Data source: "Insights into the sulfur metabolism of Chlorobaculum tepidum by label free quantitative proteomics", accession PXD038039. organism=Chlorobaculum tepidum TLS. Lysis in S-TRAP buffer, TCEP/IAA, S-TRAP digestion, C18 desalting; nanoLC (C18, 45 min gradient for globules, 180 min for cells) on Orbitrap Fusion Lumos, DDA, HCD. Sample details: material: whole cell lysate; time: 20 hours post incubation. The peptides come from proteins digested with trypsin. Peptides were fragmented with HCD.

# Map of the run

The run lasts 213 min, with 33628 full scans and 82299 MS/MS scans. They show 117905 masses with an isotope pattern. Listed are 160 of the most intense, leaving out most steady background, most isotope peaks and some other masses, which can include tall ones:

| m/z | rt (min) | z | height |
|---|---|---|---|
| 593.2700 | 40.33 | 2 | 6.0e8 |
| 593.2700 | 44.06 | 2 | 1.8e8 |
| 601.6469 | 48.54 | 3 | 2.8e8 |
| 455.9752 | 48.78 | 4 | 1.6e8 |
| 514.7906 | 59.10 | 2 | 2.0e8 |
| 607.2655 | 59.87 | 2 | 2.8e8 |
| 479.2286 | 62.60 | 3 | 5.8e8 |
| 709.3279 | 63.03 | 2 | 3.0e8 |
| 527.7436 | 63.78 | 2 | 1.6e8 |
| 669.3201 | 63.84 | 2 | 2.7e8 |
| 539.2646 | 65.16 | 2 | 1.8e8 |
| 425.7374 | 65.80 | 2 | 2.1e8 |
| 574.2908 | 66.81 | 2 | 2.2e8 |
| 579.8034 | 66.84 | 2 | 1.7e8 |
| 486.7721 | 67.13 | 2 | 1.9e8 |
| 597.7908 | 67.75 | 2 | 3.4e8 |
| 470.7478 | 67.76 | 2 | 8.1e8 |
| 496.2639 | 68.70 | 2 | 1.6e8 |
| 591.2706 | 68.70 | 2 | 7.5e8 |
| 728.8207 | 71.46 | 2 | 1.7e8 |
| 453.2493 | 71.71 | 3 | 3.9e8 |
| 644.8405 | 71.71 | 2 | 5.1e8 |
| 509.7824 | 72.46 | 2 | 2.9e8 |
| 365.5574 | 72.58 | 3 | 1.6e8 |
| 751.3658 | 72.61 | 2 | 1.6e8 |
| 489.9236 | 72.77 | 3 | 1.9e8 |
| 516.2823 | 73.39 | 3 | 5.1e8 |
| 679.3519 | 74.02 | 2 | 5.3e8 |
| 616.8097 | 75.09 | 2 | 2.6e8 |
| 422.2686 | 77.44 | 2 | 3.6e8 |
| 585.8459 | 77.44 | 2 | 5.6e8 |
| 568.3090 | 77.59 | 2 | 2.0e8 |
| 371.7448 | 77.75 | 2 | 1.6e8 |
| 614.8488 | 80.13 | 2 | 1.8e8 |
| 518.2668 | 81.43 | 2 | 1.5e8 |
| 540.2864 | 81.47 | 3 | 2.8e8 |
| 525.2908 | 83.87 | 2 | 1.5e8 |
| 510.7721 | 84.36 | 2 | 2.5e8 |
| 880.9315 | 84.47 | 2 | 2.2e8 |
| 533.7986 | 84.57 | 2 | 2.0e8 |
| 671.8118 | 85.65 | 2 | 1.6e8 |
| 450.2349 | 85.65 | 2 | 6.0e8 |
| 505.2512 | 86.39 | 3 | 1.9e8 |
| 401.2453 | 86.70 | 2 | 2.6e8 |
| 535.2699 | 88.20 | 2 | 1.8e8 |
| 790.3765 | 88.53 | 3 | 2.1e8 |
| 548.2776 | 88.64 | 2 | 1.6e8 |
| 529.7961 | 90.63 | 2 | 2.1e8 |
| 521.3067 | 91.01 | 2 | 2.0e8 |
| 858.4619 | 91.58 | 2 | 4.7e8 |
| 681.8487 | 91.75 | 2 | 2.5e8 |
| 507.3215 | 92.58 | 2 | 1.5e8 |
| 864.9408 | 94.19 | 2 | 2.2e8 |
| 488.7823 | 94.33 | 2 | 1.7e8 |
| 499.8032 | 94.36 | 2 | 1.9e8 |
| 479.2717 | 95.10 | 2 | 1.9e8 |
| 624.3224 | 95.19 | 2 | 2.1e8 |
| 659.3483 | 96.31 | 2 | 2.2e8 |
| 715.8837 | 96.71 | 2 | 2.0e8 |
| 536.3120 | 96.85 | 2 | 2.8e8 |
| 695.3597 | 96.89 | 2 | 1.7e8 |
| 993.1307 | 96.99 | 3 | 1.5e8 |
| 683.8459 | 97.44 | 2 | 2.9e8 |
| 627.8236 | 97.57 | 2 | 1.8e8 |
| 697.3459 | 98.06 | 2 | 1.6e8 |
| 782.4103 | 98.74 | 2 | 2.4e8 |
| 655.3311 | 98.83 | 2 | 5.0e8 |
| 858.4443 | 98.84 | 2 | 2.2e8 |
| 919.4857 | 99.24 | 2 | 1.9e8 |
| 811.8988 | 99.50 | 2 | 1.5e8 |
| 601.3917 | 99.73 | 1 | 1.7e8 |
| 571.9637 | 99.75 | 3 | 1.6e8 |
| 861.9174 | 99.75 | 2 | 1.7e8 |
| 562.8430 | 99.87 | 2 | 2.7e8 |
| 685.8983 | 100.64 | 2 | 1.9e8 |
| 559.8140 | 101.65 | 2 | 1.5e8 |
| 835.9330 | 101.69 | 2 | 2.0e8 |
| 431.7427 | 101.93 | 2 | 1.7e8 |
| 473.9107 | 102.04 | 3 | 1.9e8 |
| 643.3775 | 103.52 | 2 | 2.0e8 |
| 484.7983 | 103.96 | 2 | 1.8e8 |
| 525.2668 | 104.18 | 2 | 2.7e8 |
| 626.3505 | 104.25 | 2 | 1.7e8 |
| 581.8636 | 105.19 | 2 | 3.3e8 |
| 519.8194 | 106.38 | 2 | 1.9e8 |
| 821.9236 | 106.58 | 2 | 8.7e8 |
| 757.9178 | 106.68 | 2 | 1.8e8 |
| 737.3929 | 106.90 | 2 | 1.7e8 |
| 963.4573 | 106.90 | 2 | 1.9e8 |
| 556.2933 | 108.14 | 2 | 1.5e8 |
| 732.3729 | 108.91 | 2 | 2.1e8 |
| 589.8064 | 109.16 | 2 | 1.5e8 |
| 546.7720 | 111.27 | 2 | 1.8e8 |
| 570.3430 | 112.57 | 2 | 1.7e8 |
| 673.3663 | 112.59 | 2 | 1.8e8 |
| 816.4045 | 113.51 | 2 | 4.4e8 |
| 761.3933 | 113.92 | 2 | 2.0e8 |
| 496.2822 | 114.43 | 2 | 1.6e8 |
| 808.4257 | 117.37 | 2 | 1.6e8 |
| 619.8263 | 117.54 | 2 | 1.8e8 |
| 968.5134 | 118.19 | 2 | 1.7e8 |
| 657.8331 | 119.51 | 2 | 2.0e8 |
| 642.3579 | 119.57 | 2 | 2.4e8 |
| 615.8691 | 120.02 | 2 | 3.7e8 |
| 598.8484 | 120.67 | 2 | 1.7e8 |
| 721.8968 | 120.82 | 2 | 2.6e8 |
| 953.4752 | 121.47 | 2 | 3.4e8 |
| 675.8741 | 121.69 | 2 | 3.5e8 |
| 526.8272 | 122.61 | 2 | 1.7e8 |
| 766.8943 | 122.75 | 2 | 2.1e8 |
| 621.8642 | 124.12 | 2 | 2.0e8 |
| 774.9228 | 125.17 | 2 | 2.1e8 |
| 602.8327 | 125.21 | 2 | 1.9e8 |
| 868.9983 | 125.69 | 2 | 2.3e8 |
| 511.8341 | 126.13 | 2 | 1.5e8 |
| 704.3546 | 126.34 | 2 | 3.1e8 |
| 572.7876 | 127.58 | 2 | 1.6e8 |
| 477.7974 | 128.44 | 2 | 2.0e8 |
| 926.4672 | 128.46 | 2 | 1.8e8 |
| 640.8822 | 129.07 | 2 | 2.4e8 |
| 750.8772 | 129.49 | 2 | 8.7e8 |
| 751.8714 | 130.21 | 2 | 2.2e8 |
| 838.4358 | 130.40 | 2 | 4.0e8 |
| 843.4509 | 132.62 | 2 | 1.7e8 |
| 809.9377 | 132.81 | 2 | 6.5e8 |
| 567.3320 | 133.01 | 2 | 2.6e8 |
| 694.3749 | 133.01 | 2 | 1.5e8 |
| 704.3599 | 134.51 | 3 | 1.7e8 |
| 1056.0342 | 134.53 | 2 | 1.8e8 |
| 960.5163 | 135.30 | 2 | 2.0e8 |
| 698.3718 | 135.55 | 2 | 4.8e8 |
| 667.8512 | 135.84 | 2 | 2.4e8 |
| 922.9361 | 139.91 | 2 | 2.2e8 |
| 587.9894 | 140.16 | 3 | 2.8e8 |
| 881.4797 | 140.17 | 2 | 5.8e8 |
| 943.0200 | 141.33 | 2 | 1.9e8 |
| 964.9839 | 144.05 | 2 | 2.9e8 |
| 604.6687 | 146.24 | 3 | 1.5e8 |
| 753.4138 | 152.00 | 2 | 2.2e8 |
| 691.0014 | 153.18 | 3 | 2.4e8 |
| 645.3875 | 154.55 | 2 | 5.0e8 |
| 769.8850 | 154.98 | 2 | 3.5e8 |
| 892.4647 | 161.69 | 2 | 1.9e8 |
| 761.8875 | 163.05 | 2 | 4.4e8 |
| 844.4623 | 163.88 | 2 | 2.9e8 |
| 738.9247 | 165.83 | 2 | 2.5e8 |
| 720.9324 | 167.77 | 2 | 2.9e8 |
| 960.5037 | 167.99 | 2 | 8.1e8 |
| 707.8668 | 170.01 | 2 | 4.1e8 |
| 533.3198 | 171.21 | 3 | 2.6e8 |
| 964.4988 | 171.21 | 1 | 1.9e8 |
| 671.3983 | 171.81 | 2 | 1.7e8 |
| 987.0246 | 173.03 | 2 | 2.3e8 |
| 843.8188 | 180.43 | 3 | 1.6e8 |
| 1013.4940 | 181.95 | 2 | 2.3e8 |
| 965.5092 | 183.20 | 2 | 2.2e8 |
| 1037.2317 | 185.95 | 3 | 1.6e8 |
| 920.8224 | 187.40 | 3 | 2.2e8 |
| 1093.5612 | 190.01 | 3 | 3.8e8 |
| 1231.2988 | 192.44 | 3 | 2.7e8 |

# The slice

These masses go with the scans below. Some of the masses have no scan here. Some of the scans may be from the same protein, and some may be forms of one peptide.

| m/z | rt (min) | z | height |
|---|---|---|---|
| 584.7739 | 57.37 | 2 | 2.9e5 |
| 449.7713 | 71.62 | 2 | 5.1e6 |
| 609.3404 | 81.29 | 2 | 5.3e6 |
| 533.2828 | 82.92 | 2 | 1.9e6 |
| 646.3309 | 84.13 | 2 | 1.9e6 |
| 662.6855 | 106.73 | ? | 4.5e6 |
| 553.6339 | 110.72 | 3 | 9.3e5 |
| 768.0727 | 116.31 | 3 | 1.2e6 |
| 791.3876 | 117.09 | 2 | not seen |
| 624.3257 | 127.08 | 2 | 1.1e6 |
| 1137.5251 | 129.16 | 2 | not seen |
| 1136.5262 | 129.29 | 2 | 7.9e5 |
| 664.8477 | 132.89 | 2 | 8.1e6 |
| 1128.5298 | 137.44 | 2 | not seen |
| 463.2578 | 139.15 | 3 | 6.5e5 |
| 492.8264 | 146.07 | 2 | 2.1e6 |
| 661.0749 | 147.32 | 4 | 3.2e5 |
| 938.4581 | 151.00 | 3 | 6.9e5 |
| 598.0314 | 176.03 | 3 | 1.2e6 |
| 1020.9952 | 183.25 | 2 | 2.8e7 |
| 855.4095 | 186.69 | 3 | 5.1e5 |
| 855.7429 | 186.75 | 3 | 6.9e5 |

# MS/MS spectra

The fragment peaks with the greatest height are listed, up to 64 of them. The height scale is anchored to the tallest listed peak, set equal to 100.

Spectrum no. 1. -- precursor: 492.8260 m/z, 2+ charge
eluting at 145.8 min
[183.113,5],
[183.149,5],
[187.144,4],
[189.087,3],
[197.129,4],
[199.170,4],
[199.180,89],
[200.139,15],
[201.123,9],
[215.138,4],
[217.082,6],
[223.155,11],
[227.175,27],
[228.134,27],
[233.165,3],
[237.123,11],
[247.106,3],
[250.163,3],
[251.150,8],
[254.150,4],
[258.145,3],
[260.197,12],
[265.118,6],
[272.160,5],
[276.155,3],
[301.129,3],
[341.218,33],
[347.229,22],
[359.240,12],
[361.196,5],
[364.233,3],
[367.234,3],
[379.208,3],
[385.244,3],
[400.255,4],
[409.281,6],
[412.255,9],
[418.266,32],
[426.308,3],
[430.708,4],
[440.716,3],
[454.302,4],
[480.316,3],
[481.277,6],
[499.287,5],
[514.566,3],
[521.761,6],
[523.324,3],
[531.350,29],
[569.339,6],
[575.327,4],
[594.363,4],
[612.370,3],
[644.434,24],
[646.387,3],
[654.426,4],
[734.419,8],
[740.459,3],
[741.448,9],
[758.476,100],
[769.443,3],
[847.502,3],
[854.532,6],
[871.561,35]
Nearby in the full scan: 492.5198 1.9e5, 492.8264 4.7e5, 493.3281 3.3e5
Plausible peptides:
- ILNLIASLK [99%]
Interpreted peaks: y7 758.48; a2 199.18; y8 871.56; b3 341.22; y4 418.27; y5 531.35; b2 227.18; int LN 228.13; y6 644.43; y3 347.23; int LN-CO 200.14; y2 260.20; int NLIA 412.26; y4-NH3^2 201.12; y7-NH3 741.45; y8-NH3 854.53; int IAS 272.16; b4 454.30; int IAS-H2O 254.15; y4-H2O 400.26; a4 426.31; int LIAS 385.24

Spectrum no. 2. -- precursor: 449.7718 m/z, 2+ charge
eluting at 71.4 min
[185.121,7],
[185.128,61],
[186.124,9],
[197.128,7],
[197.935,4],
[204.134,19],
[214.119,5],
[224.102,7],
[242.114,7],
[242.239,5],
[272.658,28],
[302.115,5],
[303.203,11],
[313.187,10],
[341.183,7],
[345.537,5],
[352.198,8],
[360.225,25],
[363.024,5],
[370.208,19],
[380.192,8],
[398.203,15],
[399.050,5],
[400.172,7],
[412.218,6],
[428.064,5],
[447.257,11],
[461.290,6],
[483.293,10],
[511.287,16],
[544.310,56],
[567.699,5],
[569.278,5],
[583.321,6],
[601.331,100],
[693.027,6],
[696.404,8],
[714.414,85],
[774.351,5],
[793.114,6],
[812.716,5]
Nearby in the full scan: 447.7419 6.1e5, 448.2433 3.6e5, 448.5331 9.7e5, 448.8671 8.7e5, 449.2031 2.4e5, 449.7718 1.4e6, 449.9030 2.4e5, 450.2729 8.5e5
Plausible peptides:
- AILGPSGVGK [99%]
Interpreted peaks: y7 601.33; y8 714.41; b2 185.13; y6 544.31; y6^2 272.66; y4 360.23; y2 204.13; int PSGVG 398.20; y3 303.20; y5 447.26; y2-H2O 186.12; y8-H2O 696.40; int PSGV 341.18; int GPS-H2O 224.10; int GPS 242.11; y7-H2O 583.32; int GVG 214.12

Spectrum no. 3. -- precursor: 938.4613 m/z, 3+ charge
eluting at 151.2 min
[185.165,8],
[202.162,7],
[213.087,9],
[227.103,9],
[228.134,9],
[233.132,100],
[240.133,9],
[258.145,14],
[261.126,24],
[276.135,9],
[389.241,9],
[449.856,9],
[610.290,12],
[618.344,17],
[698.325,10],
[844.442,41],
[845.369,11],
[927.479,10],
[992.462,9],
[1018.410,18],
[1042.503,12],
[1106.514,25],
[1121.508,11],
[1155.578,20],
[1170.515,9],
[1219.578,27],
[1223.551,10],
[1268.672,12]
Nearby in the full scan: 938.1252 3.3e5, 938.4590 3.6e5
Plausible peptides: unidentified

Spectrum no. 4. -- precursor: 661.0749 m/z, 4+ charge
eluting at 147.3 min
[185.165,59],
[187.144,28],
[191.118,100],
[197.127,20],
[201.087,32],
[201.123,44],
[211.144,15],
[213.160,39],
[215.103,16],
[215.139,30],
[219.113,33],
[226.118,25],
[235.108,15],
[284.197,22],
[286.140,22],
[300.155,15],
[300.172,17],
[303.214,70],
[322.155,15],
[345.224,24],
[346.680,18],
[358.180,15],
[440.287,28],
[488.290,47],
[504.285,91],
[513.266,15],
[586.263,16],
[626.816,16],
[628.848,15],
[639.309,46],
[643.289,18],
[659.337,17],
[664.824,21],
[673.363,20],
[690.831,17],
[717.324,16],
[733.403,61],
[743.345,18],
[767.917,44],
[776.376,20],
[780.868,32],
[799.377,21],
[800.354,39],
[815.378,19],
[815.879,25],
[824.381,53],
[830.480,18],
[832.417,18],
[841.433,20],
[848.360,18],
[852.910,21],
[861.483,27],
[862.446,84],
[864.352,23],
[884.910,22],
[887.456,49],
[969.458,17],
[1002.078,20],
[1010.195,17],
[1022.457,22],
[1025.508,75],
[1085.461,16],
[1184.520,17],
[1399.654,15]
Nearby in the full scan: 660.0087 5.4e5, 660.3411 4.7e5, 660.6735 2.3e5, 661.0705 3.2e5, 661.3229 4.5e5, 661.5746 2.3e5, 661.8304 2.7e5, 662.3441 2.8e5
Plausible peptides:
- AFTVGEVHYNVGNDLYEAMLDKR [90%]
Interpreted peaks: a2 191.12; y7 862.45; y8 1025.51; y2 303.21; y6 733.40; b2 219.11; int VGE 286.14; b14-H2O^2 743.35; y16^2 969.46

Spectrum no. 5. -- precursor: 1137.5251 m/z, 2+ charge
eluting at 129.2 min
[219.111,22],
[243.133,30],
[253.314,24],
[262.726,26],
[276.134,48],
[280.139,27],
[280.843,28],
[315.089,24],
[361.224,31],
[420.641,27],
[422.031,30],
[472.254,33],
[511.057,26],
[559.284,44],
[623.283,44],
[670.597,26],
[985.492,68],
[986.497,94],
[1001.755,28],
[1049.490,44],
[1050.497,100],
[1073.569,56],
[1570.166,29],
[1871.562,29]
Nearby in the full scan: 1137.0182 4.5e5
Plausible peptides:
- FAGLEGYEDQLPESLSGGM[+15.9949]QK isolated at M+2 [60%]
- other [40%]
Interpreted peaks: y10 iso1 1050.50; y10-CH4SO iso1 986.50; y10-CH4SO 985.49; b3 276.13; y6 623.28; y6-CH4SO 559.28; y10 1049.49; y5-CH4SO 472.25; b2 219.11

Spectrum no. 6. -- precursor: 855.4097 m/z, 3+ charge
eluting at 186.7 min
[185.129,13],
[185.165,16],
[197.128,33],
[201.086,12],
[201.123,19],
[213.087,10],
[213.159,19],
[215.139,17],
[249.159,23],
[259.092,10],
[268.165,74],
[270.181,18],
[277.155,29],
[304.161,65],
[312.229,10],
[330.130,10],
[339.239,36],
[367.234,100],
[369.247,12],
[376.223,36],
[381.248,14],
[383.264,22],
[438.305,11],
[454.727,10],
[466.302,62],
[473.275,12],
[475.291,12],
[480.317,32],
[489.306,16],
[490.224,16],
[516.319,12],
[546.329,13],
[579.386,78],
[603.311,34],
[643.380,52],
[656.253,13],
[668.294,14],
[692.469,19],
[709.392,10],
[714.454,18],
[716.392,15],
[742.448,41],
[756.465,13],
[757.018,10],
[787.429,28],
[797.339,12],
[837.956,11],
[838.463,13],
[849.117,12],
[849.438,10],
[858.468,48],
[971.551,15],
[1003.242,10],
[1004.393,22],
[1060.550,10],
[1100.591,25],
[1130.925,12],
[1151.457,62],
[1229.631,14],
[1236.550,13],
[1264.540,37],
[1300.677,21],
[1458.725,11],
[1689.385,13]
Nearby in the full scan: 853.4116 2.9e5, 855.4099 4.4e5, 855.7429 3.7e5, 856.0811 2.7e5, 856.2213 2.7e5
Plausible peptides:
- DDSNREEASFIAEEIAALLADER [99%]
Interpreted peaks: y2 304.16; b10 1151.46; y8 858.47; b11 1264.54; y5 603.31; y7 787.43; y10 1100.59; b9 1004.39; y12 1300.68; y4 490.22; y6 716.39; y9 971.55; b12^2 668.29; y11 1229.63; a11 1236.55; int IAAL 369.25; b14^2 797.34; int EEA 330.13

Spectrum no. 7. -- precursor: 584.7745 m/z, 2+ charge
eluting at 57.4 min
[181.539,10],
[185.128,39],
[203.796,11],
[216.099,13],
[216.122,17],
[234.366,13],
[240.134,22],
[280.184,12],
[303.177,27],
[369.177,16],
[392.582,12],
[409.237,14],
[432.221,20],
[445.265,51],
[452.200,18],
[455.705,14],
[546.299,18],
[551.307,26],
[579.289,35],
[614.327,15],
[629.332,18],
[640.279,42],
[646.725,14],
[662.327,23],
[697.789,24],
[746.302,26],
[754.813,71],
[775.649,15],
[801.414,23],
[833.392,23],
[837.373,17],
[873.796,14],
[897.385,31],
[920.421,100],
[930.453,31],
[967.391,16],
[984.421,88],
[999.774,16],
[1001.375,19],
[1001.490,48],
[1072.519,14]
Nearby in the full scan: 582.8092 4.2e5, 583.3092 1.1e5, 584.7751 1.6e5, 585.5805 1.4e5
Plausible peptides:
- ALSGNM[+15.9949]FEQR [99%]
Interpreted peaks: y8-CH4SO 920.42; y8 984.42; b2 185.13; y4 579.29; y7 897.39; y2 303.18; y5-CH4SO 662.33; y7-CH4SO 833.39; y3 432.22; y8-NH3 967.39

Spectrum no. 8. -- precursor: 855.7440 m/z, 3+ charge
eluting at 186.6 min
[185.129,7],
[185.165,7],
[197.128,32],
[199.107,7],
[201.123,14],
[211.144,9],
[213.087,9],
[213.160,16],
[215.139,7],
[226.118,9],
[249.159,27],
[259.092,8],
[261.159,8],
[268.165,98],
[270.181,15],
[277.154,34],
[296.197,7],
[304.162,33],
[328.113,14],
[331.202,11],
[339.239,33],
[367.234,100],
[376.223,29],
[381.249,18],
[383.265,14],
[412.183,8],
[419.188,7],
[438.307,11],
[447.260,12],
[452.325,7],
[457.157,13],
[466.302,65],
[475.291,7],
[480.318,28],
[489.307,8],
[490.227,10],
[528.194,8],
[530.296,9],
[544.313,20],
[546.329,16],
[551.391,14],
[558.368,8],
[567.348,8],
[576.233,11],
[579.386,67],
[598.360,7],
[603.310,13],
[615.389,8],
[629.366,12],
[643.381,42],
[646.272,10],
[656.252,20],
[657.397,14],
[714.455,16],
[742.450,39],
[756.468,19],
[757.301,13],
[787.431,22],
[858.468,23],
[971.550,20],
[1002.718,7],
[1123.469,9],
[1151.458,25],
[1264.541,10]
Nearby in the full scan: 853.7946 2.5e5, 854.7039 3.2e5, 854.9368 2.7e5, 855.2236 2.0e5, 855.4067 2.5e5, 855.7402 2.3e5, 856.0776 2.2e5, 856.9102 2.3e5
Plausible peptides:
- DDSNREEASFIAEEIAALLADER isolated at M+1 [90%]
Interpreted peaks: y2 304.16; b10 1151.46; y8 858.47; y7 787.43; y9 971.55; y5 603.31; b10^2 576.23; b11 1264.54; y4 490.23; a10 1123.47; y3 419.19

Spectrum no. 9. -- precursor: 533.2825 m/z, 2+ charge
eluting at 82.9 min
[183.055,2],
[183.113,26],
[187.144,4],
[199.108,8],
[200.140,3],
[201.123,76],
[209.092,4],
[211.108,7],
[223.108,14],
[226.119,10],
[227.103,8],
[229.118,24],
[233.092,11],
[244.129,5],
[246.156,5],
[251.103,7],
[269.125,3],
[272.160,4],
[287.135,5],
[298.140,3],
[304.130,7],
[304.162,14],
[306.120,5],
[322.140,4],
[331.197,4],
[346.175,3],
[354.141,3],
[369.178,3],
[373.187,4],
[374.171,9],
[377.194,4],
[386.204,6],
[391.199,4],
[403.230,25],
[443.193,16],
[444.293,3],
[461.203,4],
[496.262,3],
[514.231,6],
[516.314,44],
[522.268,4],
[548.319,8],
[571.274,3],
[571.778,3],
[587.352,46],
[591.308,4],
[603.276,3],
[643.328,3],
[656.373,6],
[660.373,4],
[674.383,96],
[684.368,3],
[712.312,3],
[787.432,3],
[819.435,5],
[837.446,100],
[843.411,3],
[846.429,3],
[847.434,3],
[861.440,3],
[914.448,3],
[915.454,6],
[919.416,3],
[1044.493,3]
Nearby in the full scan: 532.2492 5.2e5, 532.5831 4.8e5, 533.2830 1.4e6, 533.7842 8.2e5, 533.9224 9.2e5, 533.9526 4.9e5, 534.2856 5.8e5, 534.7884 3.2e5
Plausible peptides:
- EVYSALVER [99%]
Interpreted peaks: y7 837.45; y6 674.38; a2 201.12; y5 587.35; y4 516.31; y3 403.23; b2 229.12; y2 304.16; int YS-CO 223.11; int YS-H2O 233.09; b3-H2O 374.17; b2-H2O 211.11; int YS 251.10; int YSA-H2O 304.13; y3-NH3 386.20; y6-H2O 656.37; y2-NH3 287.14; y7-H2O 819.44; int SAL 272.16; b4-H2O 461.20; int YSA 322.14

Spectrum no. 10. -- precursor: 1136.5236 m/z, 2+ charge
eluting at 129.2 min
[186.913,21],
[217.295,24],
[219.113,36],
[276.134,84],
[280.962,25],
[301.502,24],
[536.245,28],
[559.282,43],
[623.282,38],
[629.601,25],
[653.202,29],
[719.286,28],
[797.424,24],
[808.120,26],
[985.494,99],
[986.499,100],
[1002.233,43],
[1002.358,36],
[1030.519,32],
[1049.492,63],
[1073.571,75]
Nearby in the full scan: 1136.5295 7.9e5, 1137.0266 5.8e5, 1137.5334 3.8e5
Plausible peptides:
- FAGLEGYEDQLPESLSGGM[+15.9949]QK [90%]
Interpreted peaks: y10-CH4SO iso1 986.50; y10-CH4SO 985.49; b3 276.13; y10 1049.49; y6-CH4SO 559.28; y6 623.28; b2 219.11; y5 536.25

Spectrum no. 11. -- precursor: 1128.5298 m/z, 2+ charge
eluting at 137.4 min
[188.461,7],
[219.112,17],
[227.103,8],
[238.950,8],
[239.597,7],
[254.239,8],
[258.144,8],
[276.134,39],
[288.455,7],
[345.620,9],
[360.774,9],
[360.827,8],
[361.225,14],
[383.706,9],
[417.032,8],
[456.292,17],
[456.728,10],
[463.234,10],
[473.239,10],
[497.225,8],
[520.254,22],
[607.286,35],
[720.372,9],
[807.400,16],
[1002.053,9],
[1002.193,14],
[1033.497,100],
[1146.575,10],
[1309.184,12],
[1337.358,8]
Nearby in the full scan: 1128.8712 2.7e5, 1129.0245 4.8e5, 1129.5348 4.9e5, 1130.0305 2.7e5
Relative to scan 10, the neutral mass is about 15.99 Da lighter. Shared peaks include scan 10's b2 and b3. Shifted by that mass: scan 10's y5 to 520.25, y6 to 607.29, y10 to 1033.50.
Plausible peptides:
- FAGLEGYEDQLPESLSGGMQK [90%]
Interpreted peaks: y10 1033.50; b3 276.13; y6 607.29; y5 520.25; b2 219.11; y8 807.40; y11 1146.58; y4 463.23; y7 720.37; y2-NH3 258.14; int PE 227.10

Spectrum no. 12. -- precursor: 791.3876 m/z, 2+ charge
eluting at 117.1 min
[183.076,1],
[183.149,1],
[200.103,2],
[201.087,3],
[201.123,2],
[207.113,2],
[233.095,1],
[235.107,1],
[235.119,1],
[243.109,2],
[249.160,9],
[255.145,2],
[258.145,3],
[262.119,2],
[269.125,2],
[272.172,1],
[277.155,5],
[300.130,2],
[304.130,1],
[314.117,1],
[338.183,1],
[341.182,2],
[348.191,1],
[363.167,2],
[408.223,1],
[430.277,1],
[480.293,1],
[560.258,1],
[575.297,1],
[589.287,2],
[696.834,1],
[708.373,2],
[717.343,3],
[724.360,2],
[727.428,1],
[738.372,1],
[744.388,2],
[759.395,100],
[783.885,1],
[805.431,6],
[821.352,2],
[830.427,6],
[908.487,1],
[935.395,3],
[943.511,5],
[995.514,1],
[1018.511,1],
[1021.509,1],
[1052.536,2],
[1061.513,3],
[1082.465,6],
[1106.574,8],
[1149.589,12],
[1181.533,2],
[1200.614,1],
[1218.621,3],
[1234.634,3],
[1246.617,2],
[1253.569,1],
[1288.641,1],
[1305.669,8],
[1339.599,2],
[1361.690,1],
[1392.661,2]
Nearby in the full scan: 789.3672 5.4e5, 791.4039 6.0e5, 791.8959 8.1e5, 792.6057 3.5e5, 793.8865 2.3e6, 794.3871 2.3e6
Plausible peptides:
- EAMTPGSSLYDLAAR [90%]
Interpreted peaks: y11 1149.59; b2 201.09; y10 1052.54; y6 708.37; b2-H2O 183.08; y11^2 575.30; y9 995.51; a3 304.13; y8 908.49; y4 430.28; b3-H2O 314.12

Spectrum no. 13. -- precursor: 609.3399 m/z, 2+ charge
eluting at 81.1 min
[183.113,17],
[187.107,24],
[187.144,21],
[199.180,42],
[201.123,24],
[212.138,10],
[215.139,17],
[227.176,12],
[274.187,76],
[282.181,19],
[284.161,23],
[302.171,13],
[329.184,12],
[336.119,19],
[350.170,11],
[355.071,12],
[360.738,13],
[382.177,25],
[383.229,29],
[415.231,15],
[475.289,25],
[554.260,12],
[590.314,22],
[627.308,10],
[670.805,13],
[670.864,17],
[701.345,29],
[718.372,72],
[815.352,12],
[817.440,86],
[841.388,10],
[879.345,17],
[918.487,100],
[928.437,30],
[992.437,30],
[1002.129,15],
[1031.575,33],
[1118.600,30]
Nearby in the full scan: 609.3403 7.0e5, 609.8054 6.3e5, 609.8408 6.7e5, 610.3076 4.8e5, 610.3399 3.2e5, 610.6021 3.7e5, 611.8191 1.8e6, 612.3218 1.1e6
Plausible peptides:
- VSLTVQDNTIK [99%]
Interpreted peaks: y8 918.49; y7 817.44; y6 718.37; y9 1031.58; y10 1118.60; b4-H2O 383.23; y6-NH3 701.35; y4 475.29; int SL 201.12; b2 187.11; int SLT-H2O 284.16; y5 590.31; int LT-CO 187.14; b3-H2O 282.18; int SL-H2O 183.11; int LT 215.14; int SLT 302.17; int TVQ 329.18

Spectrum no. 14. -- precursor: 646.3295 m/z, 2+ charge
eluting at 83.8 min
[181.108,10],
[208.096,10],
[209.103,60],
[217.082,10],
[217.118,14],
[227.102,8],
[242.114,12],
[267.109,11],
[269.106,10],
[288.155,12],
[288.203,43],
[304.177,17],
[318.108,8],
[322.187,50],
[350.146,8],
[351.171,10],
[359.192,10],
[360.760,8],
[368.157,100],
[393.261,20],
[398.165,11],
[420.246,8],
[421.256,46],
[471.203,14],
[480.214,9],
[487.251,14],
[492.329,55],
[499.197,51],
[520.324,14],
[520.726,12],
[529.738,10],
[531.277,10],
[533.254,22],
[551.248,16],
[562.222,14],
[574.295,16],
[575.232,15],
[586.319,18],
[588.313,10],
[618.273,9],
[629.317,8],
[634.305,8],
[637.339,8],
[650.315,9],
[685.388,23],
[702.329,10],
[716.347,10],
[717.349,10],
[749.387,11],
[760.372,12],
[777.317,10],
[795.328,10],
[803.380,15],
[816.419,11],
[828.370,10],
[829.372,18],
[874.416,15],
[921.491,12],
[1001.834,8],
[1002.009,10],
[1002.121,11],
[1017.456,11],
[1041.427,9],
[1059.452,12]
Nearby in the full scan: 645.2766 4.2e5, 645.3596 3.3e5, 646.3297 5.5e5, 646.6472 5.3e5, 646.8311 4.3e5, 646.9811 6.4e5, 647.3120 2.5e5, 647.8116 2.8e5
Plausible peptides:
- IDM[+15.9949]VVEGAGDLR isolated at M+1 [25%]
- other [75%]
Interpreted peaks: y2 288.20; b5 574.30; y8 816.42; y7 717.35; y6 588.31

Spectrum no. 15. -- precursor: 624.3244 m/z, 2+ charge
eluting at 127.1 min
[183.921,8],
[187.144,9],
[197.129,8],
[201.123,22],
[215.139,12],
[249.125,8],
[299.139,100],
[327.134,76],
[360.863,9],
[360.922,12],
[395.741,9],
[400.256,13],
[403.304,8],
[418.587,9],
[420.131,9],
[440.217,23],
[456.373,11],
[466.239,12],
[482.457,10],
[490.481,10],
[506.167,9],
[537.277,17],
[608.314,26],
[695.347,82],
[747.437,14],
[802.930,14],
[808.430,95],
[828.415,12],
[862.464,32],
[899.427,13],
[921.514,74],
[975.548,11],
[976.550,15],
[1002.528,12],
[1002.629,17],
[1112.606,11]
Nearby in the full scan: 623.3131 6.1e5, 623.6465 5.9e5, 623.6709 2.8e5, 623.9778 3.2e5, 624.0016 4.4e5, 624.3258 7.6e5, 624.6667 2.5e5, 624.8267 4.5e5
Plausible peptides:
- YYLLSAAGSFR [99%]
Interpreted peaks: a2 299.14; y8 808.43; y7 695.35; b2 327.13; y9 921.51; y6 608.31; b3 440.22; int LS 201.12; y5 537.28; y4 466.24

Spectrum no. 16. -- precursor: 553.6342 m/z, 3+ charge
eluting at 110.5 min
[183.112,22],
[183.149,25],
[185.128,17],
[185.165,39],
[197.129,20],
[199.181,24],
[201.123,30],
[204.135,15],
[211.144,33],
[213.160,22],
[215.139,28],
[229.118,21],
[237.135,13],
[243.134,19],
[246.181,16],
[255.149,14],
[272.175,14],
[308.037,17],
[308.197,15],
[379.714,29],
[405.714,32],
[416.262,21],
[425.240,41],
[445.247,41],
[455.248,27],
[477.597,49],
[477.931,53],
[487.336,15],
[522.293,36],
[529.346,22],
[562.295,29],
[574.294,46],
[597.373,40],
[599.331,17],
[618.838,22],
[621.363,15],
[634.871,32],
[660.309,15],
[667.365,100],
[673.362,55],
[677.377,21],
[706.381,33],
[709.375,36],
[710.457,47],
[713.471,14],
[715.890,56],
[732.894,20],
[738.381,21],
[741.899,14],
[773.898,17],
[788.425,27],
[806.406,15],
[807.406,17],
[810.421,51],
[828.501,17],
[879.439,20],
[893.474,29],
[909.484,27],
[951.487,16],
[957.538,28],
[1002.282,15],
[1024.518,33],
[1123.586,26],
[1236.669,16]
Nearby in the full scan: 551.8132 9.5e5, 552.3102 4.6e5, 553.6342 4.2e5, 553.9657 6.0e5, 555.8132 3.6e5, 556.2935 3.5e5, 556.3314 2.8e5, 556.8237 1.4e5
Plausible peptides:
- IDPPLVDVHVENGVR [99%]
Interpreted peaks: y12^2 667.37; y13^2 715.89; y6 673.36; y13^3 iso1 477.93; y7 810.42; y13^3 477.60; y5 574.29; int PLVD 425.24; y4 445.25; int PPLVD 522.29; y9 1024.52; y7^2 405.71; a2 201.12; y10^2 562.30; y8 909.48; y8^2 455.25; y10 1123.59; y11^2 618.84; b2 229.12; y11 1236.67; int PPLVDV 621.36; int PPL 308.20
Likely also present: IEGGM[+15.9949]AKEDAILAAVR, 3+, precursor 553.96. Ions: b2 243.13; y4 416.26; y5 529.35; y7 713.47; y9 957.54

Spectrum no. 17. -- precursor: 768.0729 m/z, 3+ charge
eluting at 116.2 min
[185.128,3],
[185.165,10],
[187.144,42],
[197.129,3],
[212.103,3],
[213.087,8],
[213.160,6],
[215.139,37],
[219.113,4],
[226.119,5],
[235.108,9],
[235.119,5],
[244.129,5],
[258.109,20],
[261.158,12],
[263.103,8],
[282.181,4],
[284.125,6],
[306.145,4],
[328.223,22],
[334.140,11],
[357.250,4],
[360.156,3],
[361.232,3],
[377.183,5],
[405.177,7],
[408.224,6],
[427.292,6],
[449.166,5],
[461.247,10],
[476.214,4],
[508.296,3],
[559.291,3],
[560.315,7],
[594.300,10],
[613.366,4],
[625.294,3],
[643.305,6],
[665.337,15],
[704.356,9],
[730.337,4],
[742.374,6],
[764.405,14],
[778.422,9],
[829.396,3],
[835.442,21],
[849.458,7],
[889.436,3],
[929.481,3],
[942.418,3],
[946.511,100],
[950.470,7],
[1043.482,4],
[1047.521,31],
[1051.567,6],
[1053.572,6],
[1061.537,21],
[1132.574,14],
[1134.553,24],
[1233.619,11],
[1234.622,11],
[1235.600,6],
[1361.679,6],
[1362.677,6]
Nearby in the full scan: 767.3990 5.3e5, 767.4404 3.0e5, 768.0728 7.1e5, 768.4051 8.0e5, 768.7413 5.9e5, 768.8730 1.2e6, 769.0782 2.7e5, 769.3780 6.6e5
Plausible peptides:
- TILVVGDDKQVSPDAGFVSAQR [99%]
Interpreted peaks: a2 187.14; b2 215.14; y10 1047.52; y11 1134.55; b3 328.22; y8 835.44; y7 764.41; y12 iso1 1234.62; y12 1233.62; y4 461.25; y9 950.47; y5 560.32; int PDA 284.13; y13 iso1 1362.68; y13 1361.68; b4 427.29; b2-H2O 197.13
Likely also present: AADFADPALAGAGFSR, 2+, precursor 768.87. Ions: b3 258.11; b4 405.18; b5 476.21; y6 594.30; y7 665.34; y8 778.42; y9 849.46; y10 946.51; y11 1061.54; y12 1132.57

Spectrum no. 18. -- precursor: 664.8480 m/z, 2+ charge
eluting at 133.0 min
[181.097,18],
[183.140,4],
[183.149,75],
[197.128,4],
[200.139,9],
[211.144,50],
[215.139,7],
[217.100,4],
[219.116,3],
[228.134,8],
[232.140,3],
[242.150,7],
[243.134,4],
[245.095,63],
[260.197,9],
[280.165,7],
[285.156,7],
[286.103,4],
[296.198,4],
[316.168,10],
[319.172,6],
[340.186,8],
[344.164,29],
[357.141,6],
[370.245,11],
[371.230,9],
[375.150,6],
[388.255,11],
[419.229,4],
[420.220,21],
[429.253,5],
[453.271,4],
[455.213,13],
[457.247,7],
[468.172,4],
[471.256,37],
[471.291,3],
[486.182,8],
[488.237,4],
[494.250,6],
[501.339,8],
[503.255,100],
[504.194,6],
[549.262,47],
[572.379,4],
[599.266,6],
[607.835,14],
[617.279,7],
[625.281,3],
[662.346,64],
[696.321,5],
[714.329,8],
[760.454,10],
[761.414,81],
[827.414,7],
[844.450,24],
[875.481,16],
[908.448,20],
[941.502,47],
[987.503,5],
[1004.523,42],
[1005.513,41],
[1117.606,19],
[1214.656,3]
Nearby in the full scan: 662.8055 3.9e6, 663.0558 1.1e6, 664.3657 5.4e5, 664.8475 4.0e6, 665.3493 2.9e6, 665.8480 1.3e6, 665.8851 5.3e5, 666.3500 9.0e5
Plausible peptides:
- NLNEAQENKLR [80%]
- other [20%]
Interpreted peaks: y10^2 607.84; a2 200.14; b2 228.13; y8 987.50; y10 1214.66

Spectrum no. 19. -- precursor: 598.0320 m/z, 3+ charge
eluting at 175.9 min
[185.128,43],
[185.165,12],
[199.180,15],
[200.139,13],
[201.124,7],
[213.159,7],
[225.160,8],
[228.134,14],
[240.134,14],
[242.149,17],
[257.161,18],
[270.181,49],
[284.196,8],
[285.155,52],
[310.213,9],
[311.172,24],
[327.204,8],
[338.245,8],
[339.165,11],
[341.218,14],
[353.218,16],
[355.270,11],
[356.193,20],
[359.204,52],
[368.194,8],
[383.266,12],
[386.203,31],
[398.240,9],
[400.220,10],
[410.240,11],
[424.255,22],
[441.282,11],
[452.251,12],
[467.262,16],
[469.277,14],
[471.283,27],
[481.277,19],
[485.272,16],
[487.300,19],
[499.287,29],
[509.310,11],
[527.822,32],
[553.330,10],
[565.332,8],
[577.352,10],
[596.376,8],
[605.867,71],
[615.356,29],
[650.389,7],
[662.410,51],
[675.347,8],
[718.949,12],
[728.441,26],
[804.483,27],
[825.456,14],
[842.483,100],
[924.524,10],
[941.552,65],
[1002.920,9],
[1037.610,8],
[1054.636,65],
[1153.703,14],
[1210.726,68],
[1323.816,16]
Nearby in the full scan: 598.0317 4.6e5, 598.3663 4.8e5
Plausible peptides:
- ALGNILGVLVNLQKPSR [99%]
Interpreted peaks: y7 842.48; y11^2 605.87; y11 1210.73; y9 1054.64; y8 941.55; int LGN 285.16; y3 359.20; y12^2 662.41; int LGV 270.18; b2 185.13; y9^2 527.82; y5 615.36; y8^2 471.28; y15^2 804.48; y6 728.44; b4 356.19; y4 487.30; int QK 257.16; b3 242.15; y12 1323.82; b5 469.28; y10 1153.70; int NIL 341.22; y7-NH3 825.46; int NI 228.13; int NI-CO 200.14; y13^2 718.95; b5-NH3 452.25; int VL-CO 185.17; int ILGV 383.27; b4-NH3 339.17; a5 441.28; y10^2 577.35; y8-NH3 924.52; int LGNI 398.24; int LVN 327.20; int ILG 284.20; y9-NH3 1037.61; b6-NH3 565.33; int VL 213.16

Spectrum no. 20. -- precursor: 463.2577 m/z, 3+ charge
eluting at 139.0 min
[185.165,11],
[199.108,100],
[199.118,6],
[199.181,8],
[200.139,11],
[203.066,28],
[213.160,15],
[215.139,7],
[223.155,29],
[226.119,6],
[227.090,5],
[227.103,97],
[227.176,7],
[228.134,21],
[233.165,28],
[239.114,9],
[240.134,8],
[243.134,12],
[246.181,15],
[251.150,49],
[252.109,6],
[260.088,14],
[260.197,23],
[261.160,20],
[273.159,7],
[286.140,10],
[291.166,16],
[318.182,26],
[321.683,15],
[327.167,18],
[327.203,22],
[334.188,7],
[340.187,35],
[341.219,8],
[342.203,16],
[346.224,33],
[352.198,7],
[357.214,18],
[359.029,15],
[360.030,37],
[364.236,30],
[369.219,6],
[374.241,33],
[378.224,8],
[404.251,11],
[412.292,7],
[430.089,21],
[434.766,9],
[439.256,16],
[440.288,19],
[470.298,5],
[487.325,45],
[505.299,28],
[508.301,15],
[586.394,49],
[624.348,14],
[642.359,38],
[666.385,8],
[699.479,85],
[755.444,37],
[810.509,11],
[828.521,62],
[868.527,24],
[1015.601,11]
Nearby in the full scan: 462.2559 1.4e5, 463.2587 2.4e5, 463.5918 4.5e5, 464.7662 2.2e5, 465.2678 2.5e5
Plausible peptides:
- SDGLFLLHTIGSK [99%]
Interpreted peaks: y6 642.36; y7 755.44; y5 505.30; b2 203.07; y8 868.53; y3 291.17; y6^2 321.68; y9^2 508.30; b3 260.09; y6-H2O 624.35; y9 1015.60; y4 404.25; y8^2 434.77; y7^2 378.22; y3-H2O 273.16; y7-H2O^2 369.22

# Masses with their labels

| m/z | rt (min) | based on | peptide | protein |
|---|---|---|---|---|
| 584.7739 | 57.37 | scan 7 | ALSGNM[+15.9949]FEQR | DNA helicase, putative (Q8KC08) |
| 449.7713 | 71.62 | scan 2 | AILGPSGVGK | ABC transporter, ATP-binding protein (Q8KFK0) |
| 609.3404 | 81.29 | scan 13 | VSLTVQDNTIK | ABC transporter, ATP-binding protein (Q8KFK0) |
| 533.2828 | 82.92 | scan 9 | EVYSALVER | DNA helicase, putative (Q8KC08) |
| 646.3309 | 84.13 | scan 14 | IDM[+15.9949]VVEGAGDLR isolated at M+1 (only a guess) | DNA helicase, putative (Q8KC08), if the peptide is right |
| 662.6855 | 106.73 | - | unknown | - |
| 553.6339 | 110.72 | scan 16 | IDPPLVDVHVENGVR | DNA helicase, putative (Q8KC08) |
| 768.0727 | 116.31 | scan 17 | TILVVGDDKQVSPDAGFVSAQR | DNA helicase, putative (Q8KC08) |
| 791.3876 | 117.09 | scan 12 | EAMTPGSSLYDLAAR | DNA helicase, putative (Q8KC08) |
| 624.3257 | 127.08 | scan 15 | YYLLSAAGSFR | cfa2 |
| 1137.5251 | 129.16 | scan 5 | FAGLEGYEDQLPESLSGGM[+15.9949]QK isolated at M+2 (uncertain) | ABC transporter, ATP-binding protein (Q8KFK0), if the peptide is right |
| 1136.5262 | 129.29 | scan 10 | FAGLEGYEDQLPESLSGGM[+15.9949]QK | ABC transporter, ATP-binding protein (Q8KFK0) |
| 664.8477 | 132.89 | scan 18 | NLNEAQENKLR (uncertain) | cfa2, if the peptide is right |
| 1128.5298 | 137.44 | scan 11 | FAGLEGYEDQLPESLSGGMQK | ABC transporter, ATP-binding protein (Q8KFK0) |
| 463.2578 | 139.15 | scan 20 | SDGLFLLHTIGSK | cfa2 |
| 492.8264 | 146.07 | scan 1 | ILNLIASLK | ABC transporter, ATP-binding protein (Q8KFK0) |
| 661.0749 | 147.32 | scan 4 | AFTVGEVHYNVGNDLYEAMLDKR | cfa2 |
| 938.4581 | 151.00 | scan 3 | unknown | - |
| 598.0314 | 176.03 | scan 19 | ALGNILGVLVNLQKPSR | cfa2 |
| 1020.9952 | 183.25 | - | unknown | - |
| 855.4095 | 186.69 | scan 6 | DDSNREEASFIAEEIAALLADER | DNA helicase, putative (Q8KC08) |
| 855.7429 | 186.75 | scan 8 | DDSNREEASFIAEEIAALLADER isolated at M+1 | DNA helicase, putative (Q8KC08) |

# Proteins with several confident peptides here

- Scans 1, 2, 10, 11 and 13: 4 peptides of ABC transporter, ATP-binding protein (CT0326, Q8KFK0). These scans cover residues 20-40, 124-144 and 176-184 of its 244 residues. Scan 5 may belong here too.
- Scans 4, 15, 19 and 20: 4 peptides of Cyclopropane-fatty-acyl-phospholipid synthase (cfa2, Q8KB29). These scans cover residues 83-122, 247-259 and 337-347 of its 380 residues. Scan 18 may belong here too.
- Scans 6, 7, 8, 9, 12, 16 and 17: 6 peptides of DNA helicase, putative (CT1622, Q8KC08). These scans cover residues 1116-1137, 1153-1167, 1211-1225, 1228-1250, 1317-1326 and 1387-1395 of its 1510 residues. Scan 14 may belong here too.